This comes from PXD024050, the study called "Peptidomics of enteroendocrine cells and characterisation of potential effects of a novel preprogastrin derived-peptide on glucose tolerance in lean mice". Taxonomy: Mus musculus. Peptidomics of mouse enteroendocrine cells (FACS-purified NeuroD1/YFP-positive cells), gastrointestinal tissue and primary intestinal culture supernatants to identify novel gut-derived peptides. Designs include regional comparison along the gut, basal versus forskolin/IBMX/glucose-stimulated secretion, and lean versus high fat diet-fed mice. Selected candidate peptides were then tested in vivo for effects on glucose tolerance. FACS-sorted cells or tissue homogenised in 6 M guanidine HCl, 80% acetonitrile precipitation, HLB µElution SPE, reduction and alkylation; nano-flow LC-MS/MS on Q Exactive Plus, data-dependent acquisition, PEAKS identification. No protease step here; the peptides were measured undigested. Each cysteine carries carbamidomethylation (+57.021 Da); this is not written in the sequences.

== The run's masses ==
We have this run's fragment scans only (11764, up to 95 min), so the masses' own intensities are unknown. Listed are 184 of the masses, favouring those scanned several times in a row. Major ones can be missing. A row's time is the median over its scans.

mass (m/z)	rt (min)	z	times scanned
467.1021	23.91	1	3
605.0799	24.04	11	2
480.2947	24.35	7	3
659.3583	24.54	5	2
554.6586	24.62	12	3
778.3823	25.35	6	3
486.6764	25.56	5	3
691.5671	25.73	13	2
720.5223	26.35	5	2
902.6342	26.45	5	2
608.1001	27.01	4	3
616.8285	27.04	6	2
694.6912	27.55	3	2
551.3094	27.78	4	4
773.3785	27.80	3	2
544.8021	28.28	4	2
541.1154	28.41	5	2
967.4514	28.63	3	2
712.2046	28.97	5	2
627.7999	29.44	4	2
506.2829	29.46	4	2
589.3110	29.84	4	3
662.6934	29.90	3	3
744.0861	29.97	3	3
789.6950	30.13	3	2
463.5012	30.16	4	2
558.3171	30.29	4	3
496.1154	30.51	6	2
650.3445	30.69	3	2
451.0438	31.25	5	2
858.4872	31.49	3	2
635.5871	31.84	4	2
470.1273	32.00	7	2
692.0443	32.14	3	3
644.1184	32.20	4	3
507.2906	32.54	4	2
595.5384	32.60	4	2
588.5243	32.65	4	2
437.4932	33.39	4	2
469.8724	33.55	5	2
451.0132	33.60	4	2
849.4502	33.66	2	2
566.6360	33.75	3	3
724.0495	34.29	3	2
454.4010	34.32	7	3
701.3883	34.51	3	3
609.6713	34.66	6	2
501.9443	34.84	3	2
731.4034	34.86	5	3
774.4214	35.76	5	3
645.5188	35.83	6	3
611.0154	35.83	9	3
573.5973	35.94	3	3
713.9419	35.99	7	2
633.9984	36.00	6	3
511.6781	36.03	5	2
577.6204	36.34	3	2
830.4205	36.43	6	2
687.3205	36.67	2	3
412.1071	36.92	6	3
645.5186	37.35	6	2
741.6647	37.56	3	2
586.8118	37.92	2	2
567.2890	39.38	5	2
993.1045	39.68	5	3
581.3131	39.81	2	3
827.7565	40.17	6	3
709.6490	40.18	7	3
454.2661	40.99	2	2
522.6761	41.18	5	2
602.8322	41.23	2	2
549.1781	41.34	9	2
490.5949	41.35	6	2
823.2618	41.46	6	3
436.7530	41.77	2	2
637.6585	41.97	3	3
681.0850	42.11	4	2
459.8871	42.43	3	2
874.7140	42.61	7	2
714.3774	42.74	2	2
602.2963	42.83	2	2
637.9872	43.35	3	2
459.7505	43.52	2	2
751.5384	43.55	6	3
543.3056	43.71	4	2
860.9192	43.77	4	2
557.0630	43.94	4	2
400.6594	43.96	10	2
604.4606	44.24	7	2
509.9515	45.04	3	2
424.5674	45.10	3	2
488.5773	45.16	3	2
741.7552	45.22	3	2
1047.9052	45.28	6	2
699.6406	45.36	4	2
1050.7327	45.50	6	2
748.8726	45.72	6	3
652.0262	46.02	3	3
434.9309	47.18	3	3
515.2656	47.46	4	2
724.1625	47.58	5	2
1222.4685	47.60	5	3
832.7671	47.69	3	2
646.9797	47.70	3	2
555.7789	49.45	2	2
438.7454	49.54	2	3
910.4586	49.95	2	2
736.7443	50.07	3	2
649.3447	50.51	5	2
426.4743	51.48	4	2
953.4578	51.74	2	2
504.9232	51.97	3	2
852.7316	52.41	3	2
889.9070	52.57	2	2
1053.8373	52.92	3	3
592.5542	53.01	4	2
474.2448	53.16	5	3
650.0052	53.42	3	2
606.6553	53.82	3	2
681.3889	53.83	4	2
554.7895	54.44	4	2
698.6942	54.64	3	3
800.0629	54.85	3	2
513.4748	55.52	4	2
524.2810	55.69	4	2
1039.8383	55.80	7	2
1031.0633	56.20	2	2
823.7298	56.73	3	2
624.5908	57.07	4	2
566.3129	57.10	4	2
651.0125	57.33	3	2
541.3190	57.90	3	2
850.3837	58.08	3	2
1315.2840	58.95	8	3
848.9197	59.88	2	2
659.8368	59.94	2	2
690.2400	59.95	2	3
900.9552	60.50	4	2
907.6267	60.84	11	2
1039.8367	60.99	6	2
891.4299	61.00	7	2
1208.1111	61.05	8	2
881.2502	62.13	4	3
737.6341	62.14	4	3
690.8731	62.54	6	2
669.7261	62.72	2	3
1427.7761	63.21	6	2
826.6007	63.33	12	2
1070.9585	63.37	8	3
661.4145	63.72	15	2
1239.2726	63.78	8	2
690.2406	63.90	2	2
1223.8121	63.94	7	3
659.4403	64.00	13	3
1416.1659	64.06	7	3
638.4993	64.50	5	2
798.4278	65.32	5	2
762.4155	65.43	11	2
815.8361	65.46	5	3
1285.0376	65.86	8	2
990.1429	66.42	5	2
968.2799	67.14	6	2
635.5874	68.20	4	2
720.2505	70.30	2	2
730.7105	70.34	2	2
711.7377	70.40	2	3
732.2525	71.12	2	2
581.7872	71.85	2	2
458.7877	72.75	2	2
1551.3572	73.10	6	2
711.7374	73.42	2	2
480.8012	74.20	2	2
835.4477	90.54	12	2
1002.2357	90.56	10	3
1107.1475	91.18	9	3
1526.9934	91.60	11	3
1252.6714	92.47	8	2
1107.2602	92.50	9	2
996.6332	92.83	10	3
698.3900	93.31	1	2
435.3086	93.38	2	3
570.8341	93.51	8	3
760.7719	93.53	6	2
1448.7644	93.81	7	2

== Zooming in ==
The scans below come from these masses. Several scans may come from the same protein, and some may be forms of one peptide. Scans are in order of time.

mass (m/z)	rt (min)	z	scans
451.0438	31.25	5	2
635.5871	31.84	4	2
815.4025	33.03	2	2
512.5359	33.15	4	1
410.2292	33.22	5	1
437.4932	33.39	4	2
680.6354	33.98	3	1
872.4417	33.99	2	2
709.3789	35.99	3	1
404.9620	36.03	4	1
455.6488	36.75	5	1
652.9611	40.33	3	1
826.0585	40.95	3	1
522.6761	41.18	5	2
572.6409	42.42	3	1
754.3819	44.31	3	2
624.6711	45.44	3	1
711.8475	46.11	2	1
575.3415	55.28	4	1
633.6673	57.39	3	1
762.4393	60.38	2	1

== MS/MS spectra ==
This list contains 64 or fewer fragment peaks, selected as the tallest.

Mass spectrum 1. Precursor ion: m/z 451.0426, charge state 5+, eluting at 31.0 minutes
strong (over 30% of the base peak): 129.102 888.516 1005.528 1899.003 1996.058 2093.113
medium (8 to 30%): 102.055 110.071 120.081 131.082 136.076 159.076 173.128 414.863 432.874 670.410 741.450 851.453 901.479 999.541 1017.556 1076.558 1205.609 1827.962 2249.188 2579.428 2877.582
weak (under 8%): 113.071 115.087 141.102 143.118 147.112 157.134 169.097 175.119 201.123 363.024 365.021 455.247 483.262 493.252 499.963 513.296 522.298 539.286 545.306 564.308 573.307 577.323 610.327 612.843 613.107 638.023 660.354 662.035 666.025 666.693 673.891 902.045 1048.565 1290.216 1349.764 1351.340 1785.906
Candidates, best first:
1. GTPPAFNRPAPGAEFAPNKRR	0.99
Labelled peaks: imm E = 102.055, imm F = 120.081, a2 = 131.082, int. PA-28 = 141.102, b2 = 159.076, int. PA = 169.097, y1 = 175.119, y10-18^2+ = 564.308, y10^2+ = 573.307, y18^3+ = 666.025, y5 = 670.410, y6 = 741.450, y7 = 888.516, y8-18 = 999.541, y8 = 1017.556, y16 = 1827.962, y17 = 1899.003, y18 = 1996.058, y19 = 2093.113

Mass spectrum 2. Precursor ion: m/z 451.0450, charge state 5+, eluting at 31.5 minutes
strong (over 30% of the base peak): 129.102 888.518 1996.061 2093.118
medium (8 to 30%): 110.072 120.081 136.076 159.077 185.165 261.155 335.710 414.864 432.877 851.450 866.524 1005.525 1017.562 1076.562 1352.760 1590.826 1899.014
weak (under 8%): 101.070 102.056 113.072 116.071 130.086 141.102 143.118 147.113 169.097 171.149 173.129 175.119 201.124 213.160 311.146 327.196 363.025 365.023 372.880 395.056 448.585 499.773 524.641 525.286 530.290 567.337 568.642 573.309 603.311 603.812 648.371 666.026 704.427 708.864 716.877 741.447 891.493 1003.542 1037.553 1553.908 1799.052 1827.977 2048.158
The same precursor as scan 1. Recurring here: that scan's y7, y8, y10^2+, y16, y17, y18, y18^3+ and y19.
Candidates, best first:
1. GTPPAFNRPAPGAEFAPNKRR	0.99
Labelled peaks: imm E = 102.056, imm F = 120.081, int. PA-28 = 141.102, b2 = 159.077, int. PA = 169.097, y1 = 175.119, y5-17^2+ = 327.196, y5^2+ = 335.710, y10^2+ = 573.309, y18^3+ = 666.026, y6 = 741.447, y7 = 888.518, y8 = 1017.562, y16 = 1827.977, y17 = 1899.014, y18 = 1996.061, y19 = 2093.118

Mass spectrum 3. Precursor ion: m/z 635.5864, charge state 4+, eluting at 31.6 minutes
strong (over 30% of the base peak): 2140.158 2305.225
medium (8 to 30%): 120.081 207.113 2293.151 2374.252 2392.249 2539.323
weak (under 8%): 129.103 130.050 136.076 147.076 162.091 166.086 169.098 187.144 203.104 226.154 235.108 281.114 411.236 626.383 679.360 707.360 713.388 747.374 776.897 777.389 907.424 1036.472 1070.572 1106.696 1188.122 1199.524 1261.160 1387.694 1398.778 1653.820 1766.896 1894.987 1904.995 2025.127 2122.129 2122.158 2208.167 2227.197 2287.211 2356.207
Candidates, best first:
1. FSPANKKLTPKKYEGGRELNDF	0.99
Labelled peaks: imm F = 120.081, imm Y = 136.076, y1 = 166.086, int. PA = 169.098, a2 = 207.113, int. PK = 226.154, b2 = 235.108, y2 = 281.114, int. PANK = 411.236, y13^2+ = 776.897, y8 = 907.424, y9 = 1036.472, y21-17^2+ = 1188.122, y10 = 1199.524, y14 = 1653.820, y15 = 1766.896, y16 = 1894.987, y19 = 2208.167, y20-18 = 2287.211, y20 = 2305.225, b21-18 = 2356.207, b21 = 2374.252, y21 = 2392.249, parent = 2539.323

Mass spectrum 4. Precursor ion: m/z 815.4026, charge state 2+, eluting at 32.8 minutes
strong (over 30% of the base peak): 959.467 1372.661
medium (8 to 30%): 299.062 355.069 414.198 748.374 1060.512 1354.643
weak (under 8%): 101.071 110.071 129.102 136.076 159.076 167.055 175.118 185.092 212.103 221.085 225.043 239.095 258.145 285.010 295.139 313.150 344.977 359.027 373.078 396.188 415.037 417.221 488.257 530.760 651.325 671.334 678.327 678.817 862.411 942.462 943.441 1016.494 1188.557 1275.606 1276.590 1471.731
Candidates, best first:
1. TGVPSQTPNPYANQR	0.99
Labelled peaks: imm Q = 101.071, imm Y = 136.076, b2 = 159.076, y1 = 175.118, int. PS = 185.092, int. PN = 212.103, b3 = 258.145, int. PSQ-18 = 295.139, int. PSQ = 313.150, int. PSQT = 414.198, y3 = 417.221, y4 = 488.257, y9^2+ = 530.760, y5 = 651.325, b7 = 671.334, y12-17^2+ = 678.327, y6 = 748.374, y7 = 862.411, y8 = 959.467, y9 = 1060.512, y10 = 1188.557, y11 = 1275.606, y12-18 = 1354.643, y12 = 1372.661, y13 = 1471.731

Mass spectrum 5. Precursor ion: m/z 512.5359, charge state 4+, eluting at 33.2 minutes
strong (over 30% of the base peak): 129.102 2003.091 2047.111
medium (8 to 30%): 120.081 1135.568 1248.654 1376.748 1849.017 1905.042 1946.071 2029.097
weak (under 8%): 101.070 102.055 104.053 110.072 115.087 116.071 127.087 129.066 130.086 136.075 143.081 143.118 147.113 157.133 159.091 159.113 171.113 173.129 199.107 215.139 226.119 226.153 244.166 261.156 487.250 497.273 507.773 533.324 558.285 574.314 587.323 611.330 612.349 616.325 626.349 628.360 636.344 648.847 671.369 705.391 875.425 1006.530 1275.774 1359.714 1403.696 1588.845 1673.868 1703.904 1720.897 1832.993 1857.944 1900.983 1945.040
Candidates, best first:
1. TPKGSSLKIEERAEFLNK	0.99
Labelled peaks: imm E = 102.055, imm F = 120.081, y1-18 = 129.102, y1-17 = 130.086, y1 = 147.113, a2 = 171.113, b2 = 199.107, y2 = 261.156, b6 = 558.285, y15^3+ = 574.314, y10-17^2+ = 616.325, b7 = 671.369, y8 = 1006.530, y9 = 1135.568, y10 = 1248.654, y11-17 = 1359.714, y11 = 1376.748, b15 = 1673.868, y15-17 = 1703.904, y15 = 1720.897, y16 = 1849.017, b17 = 1900.983, y17 = 1946.071, parent = 2047.111

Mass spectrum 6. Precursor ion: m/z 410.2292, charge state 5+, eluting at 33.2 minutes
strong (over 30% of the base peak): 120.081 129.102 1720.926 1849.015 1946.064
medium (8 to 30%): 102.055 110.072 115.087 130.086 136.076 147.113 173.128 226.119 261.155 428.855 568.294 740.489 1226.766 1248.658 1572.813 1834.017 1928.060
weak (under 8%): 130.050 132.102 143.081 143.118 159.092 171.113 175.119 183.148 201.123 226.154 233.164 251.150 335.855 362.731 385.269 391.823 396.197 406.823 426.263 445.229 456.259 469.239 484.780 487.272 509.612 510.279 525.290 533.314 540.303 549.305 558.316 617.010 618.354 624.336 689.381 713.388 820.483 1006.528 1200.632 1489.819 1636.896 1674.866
The same neutral mass as scan 5, at another charge and at about the same time. The peaks in common include scan 5's y1, y2, y8, y10, y15, y16 and y17.
Candidates, best first:
1. TPKGSSLKIEERAEFLNK	0.99
Labelled peaks: imm E = 102.055, imm F = 120.081, y1-18 = 129.102, y1-17 = 130.086, y1 = 147.113, a2 = 171.113, int. SL-28 = 173.128, int. SL = 201.123, int. PK = 226.154, y2 = 261.155, parent-17^5+ = 406.823, b14^3+ = 509.612, y9^2+ = 568.294, y16^3+ = 617.010, y8 = 1006.528, y10 = 1248.658, y12 = 1489.819, y15 = 1720.926, y16 = 1849.015, y17-18 = 1928.060, y17 = 1946.064

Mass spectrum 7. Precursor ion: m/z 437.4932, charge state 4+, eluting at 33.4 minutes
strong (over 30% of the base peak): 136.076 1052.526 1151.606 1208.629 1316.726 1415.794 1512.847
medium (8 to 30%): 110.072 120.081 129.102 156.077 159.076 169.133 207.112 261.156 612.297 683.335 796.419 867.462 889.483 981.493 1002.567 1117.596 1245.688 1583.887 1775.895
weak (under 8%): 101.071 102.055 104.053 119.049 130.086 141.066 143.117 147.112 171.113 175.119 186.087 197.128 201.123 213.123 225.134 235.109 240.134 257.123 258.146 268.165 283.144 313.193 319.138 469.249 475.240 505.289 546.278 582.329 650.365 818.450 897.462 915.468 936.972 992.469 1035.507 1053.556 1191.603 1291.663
Candidates, best first:
1. YAPVAKDLASRDVVSR	0.98
Labelled peaks: imm Y = 136.076, int. AS-18 = 141.066, int. VA-28 = 143.117, int. AS = 159.076, int. PV-28 = 169.133, int. VA = 171.113, y1 = 175.119, int. PV = 197.128, a2 = 207.112, b2 = 235.109, int. APV = 268.165, y7 = 818.450, y8 = 889.483, y9 = 1002.567, y10 = 1117.596, y11 = 1245.688, y12 = 1316.726, y13 = 1415.794, y14 = 1512.847, y15 = 1583.887

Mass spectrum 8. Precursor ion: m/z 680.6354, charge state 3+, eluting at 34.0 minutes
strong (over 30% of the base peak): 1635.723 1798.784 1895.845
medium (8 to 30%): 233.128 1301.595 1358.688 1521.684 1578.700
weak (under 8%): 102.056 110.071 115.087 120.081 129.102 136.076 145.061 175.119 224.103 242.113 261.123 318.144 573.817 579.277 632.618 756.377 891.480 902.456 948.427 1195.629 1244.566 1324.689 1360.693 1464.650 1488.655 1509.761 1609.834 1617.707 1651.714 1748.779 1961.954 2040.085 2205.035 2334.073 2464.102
Candidates, best first:
1. GSPYGGGYGSGGGSGGYGSRRF	0.90
Labelled peaks: imm F = 120.081, imm Y = 136.076, b2 = 145.061, b3-18 = 224.103, int. PY-28 = 233.128, b3 = 242.113, int. PY = 261.123, int. PYG = 318.144, y12^2+ = 579.277, y20^3+ = 632.618, y20^2+ = 948.427, y13 = 1244.566, y14 = 1301.595, y15 = 1464.650, y16 = 1521.684, y17 = 1578.700, y18-18 = 1617.707, y18 = 1635.723, y19 = 1798.784, y20 = 1895.845

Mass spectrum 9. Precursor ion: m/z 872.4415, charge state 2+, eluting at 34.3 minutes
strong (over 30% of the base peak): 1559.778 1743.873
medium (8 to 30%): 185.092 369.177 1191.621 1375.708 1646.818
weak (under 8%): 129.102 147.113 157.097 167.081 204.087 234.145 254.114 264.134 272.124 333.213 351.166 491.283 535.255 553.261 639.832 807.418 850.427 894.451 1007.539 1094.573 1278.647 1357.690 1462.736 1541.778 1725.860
Candidates, best first:
1. PSPSPSPSLSSTQSAVSK	0.99
Labelled peaks: y1-18 = 129.102, y1 = 147.113, a2 = 157.097, b2-18 = 167.081, b2 = 185.092, y2 = 234.145, int. SPS-18 = 254.114, b3-18 = 264.134, int. SPS = 272.124, y3 = 333.213, b4-18 = 351.166, b4 = 369.177, y5 = 491.283, b6-18 = 535.255, b6 = 553.261, y13^2+ = 639.832, y8 = 807.418, b9 = 850.427, y9 = 894.451, y10 = 1007.539, y11 = 1094.573, y12 = 1191.621, y13 = 1278.647, y14-18 = 1357.690, y14 = 1375.708, y15 = 1462.736, y16-18 = 1541.778, y16 = 1559.778, y17 = 1646.818, parent = 1743.873

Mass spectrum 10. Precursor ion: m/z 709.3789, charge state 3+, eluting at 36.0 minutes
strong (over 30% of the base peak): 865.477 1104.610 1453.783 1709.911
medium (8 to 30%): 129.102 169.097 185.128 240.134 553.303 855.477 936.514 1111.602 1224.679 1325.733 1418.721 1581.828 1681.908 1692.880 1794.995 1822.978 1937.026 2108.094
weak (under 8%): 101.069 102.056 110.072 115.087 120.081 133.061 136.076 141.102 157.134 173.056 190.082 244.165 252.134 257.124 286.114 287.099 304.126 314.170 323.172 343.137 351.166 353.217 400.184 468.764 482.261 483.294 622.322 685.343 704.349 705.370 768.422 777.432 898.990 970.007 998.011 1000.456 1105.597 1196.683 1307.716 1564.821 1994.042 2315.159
Candidates, best first:
1. SRGRVAIDQQLTQQQLNGN	0.90
Labelled peaks: y1 = 133.061, y2-17 = 173.056, y2 = 190.082, y3-18 = 286.114, y3-17 = 287.099, y3 = 304.126, y4-17 = 400.184, b8 = 855.477, b10 = 1111.602, a11 = 1196.683, b11 = 1224.679, b12-18 = 1307.716, b12 = 1325.733, b13 = 1453.783, b14-17 = 1564.821, b14 = 1581.828, a15 = 1681.908, b15-17 = 1692.880, b15 = 1709.911, a16 = 1794.995, b16 = 1822.978, b17 = 1937.026, b18 = 1994.042

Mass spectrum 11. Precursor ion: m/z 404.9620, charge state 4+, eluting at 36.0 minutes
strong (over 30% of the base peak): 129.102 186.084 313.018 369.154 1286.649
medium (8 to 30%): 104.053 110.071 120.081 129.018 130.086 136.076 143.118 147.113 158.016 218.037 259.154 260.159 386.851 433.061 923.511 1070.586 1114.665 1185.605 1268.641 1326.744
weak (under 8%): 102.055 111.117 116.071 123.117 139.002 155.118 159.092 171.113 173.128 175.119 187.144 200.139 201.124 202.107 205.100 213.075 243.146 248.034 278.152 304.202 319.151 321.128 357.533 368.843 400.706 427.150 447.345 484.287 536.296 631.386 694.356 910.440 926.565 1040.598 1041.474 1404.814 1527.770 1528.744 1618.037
Candidates, best first:
1. AKMTDFDRFKVMK	0.99
Labelled peaks: imm M = 104.053, imm F = 120.081, y1-18 = 129.102, y1-17 = 130.086, y1 = 147.113, b2 = 200.139, y2 = 278.152, y8^3+ = 357.533, parent-17^4+ = 400.706, y7 = 923.511, y8 = 1070.586, y9 = 1185.605, y10-18 = 1268.641, y10 = 1286.649, y12-18 = 1527.770

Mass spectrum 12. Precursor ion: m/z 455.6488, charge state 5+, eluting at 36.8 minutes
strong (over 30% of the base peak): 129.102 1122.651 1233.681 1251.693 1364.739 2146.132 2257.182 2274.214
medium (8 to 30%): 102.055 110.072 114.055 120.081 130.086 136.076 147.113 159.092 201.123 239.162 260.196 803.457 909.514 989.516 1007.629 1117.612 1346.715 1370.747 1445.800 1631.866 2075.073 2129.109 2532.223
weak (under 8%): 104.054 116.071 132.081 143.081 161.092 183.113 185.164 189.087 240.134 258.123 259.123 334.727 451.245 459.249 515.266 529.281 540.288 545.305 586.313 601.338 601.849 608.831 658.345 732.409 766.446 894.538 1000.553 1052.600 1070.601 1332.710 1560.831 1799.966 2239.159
Candidates, best first:
1. KAWEKADINTKWAATRWAK	0.99
Labelled peaks: imm E = 102.055, y1-18 = 129.102, y1-17 = 130.086, y1 = 147.113, imm W = 159.092, b2-17 = 183.113, y2-17 = 201.123, b4 = 515.266, y10-17^2+ = 601.338, y11-17^2+ = 658.345, y6 = 732.409, y7 = 803.457, y8 = 989.516, y9 = 1117.612, y11 = 1332.710, y12 = 1445.800, y13 = 1560.831, y14 = 1631.866, y17 = 2075.073, y18-17 = 2129.109, y18 = 2146.132, parent = 2274.214

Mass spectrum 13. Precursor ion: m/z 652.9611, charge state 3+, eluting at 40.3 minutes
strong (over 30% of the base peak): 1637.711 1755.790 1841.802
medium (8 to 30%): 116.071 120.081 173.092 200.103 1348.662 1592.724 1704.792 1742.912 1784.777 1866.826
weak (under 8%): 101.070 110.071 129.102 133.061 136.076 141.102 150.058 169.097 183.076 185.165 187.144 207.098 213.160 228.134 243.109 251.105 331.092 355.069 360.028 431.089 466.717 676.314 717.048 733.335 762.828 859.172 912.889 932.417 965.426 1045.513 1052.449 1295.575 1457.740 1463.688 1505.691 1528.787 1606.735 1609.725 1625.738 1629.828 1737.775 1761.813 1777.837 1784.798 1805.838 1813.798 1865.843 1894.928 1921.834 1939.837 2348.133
Candidates, best first:
1. SGRGGNFGFGDSRGGGGNFGP	0.90
Labelled peaks: y1 = 116.071, imm F = 120.081, y2 = 173.092, b7 = 676.314, b8 = 733.335, y16-18^2+ = 762.828, b20-17^2+ = 912.889, b11 = 1052.449, b13 = 1295.575, a18 = 1609.725, b18 = 1637.711, b19 = 1784.777, a20 = 1813.798, b20 = 1841.802

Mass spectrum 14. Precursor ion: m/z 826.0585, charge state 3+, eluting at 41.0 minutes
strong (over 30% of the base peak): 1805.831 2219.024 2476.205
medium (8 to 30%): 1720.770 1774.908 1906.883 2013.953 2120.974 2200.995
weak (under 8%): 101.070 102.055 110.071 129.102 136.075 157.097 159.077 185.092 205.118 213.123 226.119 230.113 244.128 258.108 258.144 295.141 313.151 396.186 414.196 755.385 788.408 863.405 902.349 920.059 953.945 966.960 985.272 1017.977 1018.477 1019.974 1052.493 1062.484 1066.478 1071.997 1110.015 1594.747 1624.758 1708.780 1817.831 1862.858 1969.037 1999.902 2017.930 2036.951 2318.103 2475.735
Relative to scan 4, the neutral mass is about 846.36 Da heavier. Shared peaks include scan 4's b2 and b3. Moved by the same mass, divided by the ion's charge: that scan's y6 to 1594.747 (y13 here), y7 to 1708.780 (y14 here), y8 to 1805.831 (y15 here), y9 to 1906.883 (y16 here), y9^2+ to 953.945 (y16^2+ here).
Candidates, best first:
1. TGVPSQTPNPYANQRSMPRPDY	0.90
Labelled peaks: imm Q = 101.070, int. GV-28 = 129.102, imm Y = 136.075, int. GV = 157.097, b2 = 159.077, int. PS = 185.092, int. QT = 230.113, b3 = 258.144, int. PSQ-18 = 295.141, int. PSQ = 313.151, int. PSQT = 414.196, y16^2+ = 953.945, y17^2+ = 1017.977, y17^2+ 13C = 1018.477, y18-18^2+ = 1052.493, y19^2+ = 1110.015, y13 = 1594.747, y14 = 1708.780, y15 = 1805.831, y16 = 1906.883, y17-17 = 2017.930, y19-18 = 2200.995, y19 = 2219.024, y20 = 2318.103

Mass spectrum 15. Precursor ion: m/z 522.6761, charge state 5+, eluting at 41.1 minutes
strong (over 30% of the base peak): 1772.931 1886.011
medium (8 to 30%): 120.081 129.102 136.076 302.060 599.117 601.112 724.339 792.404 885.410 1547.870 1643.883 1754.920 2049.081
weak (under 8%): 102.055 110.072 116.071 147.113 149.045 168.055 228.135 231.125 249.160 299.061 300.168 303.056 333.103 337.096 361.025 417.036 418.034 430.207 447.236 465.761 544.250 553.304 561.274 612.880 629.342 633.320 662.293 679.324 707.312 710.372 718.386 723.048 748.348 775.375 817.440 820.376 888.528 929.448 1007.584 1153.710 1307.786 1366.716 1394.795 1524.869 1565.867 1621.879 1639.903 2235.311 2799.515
Candidates, best first:
1. KGNFNYIEFTRILKHGAKDKDD	0.90
Labelled peaks: imm E = 102.055, imm H = 110.072, imm F = 120.081, imm Y = 136.076, b3 = 300.168, b4-17 = 430.207, b4 = 447.236, b5-17 = 544.250, b5 = 561.274, y16^3+ = 629.342, b6-17 = 707.312, b6 = 724.339, y7 = 748.348, y8 = 885.410, y14 = 1643.883, y15-18 = 1754.920, y15 = 1772.931, y16 = 1886.011, y17 = 2049.081

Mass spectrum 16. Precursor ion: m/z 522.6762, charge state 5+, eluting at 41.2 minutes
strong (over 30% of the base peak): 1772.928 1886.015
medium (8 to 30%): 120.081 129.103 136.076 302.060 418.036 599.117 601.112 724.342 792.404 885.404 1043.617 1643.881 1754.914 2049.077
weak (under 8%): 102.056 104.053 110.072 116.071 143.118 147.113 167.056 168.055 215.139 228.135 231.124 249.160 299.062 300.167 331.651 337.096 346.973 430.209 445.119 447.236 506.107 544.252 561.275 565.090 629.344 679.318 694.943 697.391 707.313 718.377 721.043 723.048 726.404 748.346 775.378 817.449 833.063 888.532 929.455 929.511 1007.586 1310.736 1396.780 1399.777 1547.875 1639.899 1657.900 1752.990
Same precursor as scan 15 and at about the same time. Shared peaks include that scan's b6, y7, y8, y14, y15, y16, y16^3+ and y17.
Candidates, best first:
1. KGNFNYIEFTRILKHGAKDKDD	0.90
Labelled peaks: imm E = 102.056, imm H = 110.072, imm F = 120.081, imm Y = 136.076, b3 = 300.167, b4-17 = 430.209, b4 = 447.236, b5-17 = 544.252, b5 = 561.275, y16^3+ = 629.344, b6-17 = 707.313, b6 = 724.342, y7 = 748.346, y8 = 885.404, y14 = 1643.881, y15-18 = 1754.914, y15 = 1772.928, y16 = 1886.015, y17 = 2049.077

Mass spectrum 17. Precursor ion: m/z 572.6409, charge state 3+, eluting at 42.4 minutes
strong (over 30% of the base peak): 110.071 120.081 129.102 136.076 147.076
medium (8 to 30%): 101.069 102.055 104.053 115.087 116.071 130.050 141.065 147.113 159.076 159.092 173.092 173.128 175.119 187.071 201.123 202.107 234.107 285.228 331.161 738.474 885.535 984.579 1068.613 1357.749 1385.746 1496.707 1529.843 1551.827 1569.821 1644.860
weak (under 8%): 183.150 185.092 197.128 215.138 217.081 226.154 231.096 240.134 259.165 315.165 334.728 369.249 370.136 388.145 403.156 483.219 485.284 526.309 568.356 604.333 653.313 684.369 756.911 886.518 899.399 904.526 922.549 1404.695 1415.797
Candidates, best first:
1. ADNSIFPKVRTGVPSQ	0.99
Labelled peaks: imm Q = 101.069, imm F = 120.081, y1-17 = 130.050, y1 = 147.076, a2 = 159.076, b2 = 187.071, y2-17 = 217.081, y2 = 234.107, int. NSI = 315.165, y3 = 331.161, b4-18 = 370.136, b4 = 388.145, b5-18 = 483.219, b13-18^2+ = 684.369, y14-17^2+ = 756.911, y10 = 1068.613, a13 = 1357.749, b13 = 1385.746, y13 = 1415.797, y14 = 1529.843, b15-18 = 1551.827, b15 = 1569.821, y15 = 1644.860

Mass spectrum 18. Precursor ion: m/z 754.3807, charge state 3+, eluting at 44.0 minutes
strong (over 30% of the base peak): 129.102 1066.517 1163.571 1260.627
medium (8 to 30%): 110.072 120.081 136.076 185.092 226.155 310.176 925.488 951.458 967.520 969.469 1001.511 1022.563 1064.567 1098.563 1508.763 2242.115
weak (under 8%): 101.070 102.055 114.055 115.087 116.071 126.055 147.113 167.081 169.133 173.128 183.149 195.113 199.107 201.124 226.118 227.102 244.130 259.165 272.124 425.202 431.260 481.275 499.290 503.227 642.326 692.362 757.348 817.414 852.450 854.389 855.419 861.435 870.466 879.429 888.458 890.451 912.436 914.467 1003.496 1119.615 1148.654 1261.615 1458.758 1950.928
Candidates, best first:
1. [+42.0106]-AASKVKQDMPPPGGYGPIDYK	0.99
Labelled peaks: imm Q = 101.070, b1 = 114.055, y1-18 = 129.102, imm Y = 136.076, y1 = 147.113, b2-18 = 167.081, b2 = 185.092, int. PP = 195.113, a3 = 244.130, b3 = 272.124, y2 = 310.176, y3 = 425.202, b5-18 = 481.275, b5 = 499.290, int. KQDM = 503.227, y6 = 692.362, b8-18 = 852.450, y7 = 855.419, b8 = 870.466, y8 = 912.436, y9-18 = 951.458, y9 = 969.469, b9 = 1001.511, y10 = 1066.517, b10 = 1098.563, y11 = 1163.571, y12 = 1260.627

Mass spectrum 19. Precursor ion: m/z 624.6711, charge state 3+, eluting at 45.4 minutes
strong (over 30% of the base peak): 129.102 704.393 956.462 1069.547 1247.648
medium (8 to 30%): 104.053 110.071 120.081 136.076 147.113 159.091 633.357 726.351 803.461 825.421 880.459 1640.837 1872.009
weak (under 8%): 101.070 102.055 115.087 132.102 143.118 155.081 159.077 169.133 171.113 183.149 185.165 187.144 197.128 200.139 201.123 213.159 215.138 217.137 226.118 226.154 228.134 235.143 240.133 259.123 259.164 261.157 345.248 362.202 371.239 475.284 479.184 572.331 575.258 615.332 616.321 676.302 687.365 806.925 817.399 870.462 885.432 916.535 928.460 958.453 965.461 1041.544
Candidates, best first:
1. ASPRQADVMIVAGTLTNK	0.99
Labelled peaks: imm Q = 101.070, imm M = 104.053, y1-18 = 129.102, y1 = 147.113, b2 = 159.077, a3 = 228.134, y2 = 261.157, y3 = 362.202, y4 = 475.284, y6 = 633.357, y7-17 = 687.365, y7 = 704.393, b7 = 726.351, y8 = 803.461, b8 = 825.421, a9 = 928.460, b9 = 956.462, a10 = 1041.544, b10 = 1069.547, parent = 1872.009

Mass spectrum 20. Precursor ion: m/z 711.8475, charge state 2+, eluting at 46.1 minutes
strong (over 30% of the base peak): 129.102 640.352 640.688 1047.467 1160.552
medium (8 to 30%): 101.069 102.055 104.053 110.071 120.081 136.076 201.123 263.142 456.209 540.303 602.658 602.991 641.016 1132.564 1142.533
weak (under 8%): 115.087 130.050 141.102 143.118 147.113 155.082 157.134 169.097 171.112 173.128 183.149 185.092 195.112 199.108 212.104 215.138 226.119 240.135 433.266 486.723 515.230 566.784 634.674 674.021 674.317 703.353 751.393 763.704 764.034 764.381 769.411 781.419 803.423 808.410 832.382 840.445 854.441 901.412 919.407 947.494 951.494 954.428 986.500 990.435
Candidates, best first:
1. ESRVSDTGSAGLML	0.90
Labelled peaks: a1 = 102.055, imm M = 104.053, y2 = 263.142, b10-18^2+ = 486.723, b11-18^2+ = 515.230, b6 = 674.317, b8 = 832.382, b9-18 = 901.412, b9 = 919.407, b10 = 990.435, b11 = 1047.467, b12-18 = 1142.533, b12 = 1160.552

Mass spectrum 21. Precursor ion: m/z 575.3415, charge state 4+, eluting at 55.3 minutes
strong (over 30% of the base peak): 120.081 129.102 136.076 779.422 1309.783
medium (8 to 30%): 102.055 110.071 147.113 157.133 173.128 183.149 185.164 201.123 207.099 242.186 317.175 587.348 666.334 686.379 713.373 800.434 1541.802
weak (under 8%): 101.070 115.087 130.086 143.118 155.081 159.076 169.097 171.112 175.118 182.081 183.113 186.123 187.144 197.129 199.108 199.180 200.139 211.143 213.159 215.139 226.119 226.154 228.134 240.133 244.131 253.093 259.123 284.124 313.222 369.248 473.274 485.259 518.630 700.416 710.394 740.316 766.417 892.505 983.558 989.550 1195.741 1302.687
Candidates, best first:
1. LKAPTIVGKSSLNPILFRGVGM	0.90
Labelled peaks: imm F = 120.081, b4-17^2+ = 197.129, b2 = 242.186, b3 = 313.222, y6 = 666.334, y20^3+ = 686.379, y7 = 779.422, y8 = 892.505, y9 = 989.550, b12 = 1195.741, b13 = 1309.783

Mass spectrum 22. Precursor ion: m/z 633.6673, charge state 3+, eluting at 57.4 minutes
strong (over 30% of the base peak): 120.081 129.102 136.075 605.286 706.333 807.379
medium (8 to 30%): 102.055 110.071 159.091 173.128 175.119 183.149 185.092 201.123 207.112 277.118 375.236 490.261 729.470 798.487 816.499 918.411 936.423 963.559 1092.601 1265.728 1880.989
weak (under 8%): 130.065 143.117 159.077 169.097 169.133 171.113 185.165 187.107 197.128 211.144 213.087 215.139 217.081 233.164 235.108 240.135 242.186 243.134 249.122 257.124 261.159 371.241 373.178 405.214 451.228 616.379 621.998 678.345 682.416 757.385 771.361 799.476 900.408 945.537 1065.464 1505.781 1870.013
Candidates, best first:
1. KLFIGGLSFETTDDSLR	0.99
Labelled peaks: imm E = 102.055, imm F = 120.081, int. IG-28 = 143.117, int. IG = 171.113, int. LS-28 = 173.128, y1 = 175.119, int. LS = 201.123, int. SF-28 = 207.112, int. TD = 217.081, int. LF-28 = 233.164, int. SF = 235.108, b2 = 242.186, int. FE-28 = 249.122, int. LF = 261.159, int. FE = 277.118, b3-18 = 371.241, y3 = 375.236, int. GLSF = 405.214, y4 = 490.261, y5 = 605.286, b6 = 616.379, y6 = 706.333, b7 = 729.470, b8-18 = 798.487, b8-17 = 799.476, y7 = 807.379, b8 = 816.499, y8-18 = 918.411, y8 = 936.423, b9 = 963.559, y9-18 = 1065.464, b10 = 1092.601

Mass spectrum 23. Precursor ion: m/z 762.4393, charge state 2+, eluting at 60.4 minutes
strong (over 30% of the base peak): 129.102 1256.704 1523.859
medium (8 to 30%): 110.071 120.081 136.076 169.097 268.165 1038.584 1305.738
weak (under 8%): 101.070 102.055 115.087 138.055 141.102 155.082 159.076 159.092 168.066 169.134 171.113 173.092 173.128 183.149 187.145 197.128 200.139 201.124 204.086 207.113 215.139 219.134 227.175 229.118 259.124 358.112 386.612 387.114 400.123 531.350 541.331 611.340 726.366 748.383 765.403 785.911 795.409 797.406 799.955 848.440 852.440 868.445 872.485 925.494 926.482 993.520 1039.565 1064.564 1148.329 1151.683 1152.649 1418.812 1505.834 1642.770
Candidates, best first:
1. APVPASELLDAKILS	0.99
Labelled peaks: imm E = 102.055, a2 = 141.102, b2 = 169.097, y2-18 = 201.124, y2 = 219.134, b3 = 268.165, y5 = 531.350, int. PASELL = 611.340, b8 = 765.403, b10 = 993.520, b11 = 1064.564, y12 = 1256.704, b13 = 1305.738, b14 = 1418.812, parent = 1523.859

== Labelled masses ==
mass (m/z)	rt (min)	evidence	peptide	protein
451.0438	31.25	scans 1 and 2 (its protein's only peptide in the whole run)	GTPPAFNRPAPGAEFAPNKRR	Nono (rests on one peptide)
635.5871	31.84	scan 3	FSPANKKLTPKKYEGGRELNDF	Pdia3
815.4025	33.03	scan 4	TGVPSQTPNPYANQR	Muc13
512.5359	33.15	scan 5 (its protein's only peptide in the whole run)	TPKGSSLKIEERAEFLNK	Cald1 (rests on one peptide)
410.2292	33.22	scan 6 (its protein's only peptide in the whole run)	TPKGSSLKIEERAEFLNK	Cald1 (rests on one peptide)
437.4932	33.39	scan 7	YAPVAKDLASRDVVSR	Sdha
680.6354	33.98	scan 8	GSPYGGGYGSGGGSGGYGSRRF	Hnrnpa3
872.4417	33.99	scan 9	PSPSPSPSLSSTQSAVSK	Ndufs7
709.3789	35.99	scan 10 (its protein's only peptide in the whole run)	SRGRVAIDQQLTQQQLNGN	Phf6 (rests on one peptide)
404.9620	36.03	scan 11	AKMTDFDRFKVMK	Rpl14
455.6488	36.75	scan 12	KAWEKADINTKWAATRWAK	Rpl14
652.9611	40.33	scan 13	SGRGGNFGFGDSRGGGGNFGP	Hnrnpa2b1
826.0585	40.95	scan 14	TGVPSQTPNPYANQRSMPRPDY	Muc13
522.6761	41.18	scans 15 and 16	KGNFNYIEFTRILKHGAKDKDD	Myl12b
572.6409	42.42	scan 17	ADNSIFPKVRTGVPSQ	Muc13
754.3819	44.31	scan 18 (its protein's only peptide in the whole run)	[+42.0106]-AASKVKQDMPPPGGYGPIDYK	Ndufa13 (rests on one peptide)
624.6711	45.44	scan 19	ASPRQADVMIVAGTLTNK	Ndufs7
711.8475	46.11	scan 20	ESRVSDTGSAGLML	Pdia3
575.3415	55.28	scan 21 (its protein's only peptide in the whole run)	LKAPTIVGKSSLNPILFRGVGM	Ddost (rests on one peptide)
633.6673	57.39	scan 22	KLFIGGLSFETTDDSLR	Hnrnpa3
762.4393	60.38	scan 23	APVPASELLDAKILS	Plec

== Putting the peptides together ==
- Scans 3 and 20: 2 peptides of Protein disulfide-isomerase A3 (Pdia3, P27773). These scans cover residues 36-49 and 455-476 of its 505 residues.
- Scans 4, 14 and 17: 3 peptides of Mucin-13 (Muc13, P19467). These scans cover residues 542-573 of its 573 residues.
- Scans 8 and 22: 2 peptides of Heterogeneous nuclear ribonucleoprotein A3 (Hnrnpa3, Q8BG05). These scans cover residues 36-52 and 358-379 of its 379 residues.
- Scans 9 and 19: 2 peptides of NADH dehydrogenase [ubiquinone] iron-sulfur protein 7, mitochondrial (Ndufs7, Q9DC70). These scans cover residues 36-53 and 123-140 of its 224 residues.
- Scans 11 and 12: 2 peptides of Large ribosomal subunit protein eL14 (Rpl14, Q9CR57). These scans cover residues 75-93 and 102-114 of its 217 residues.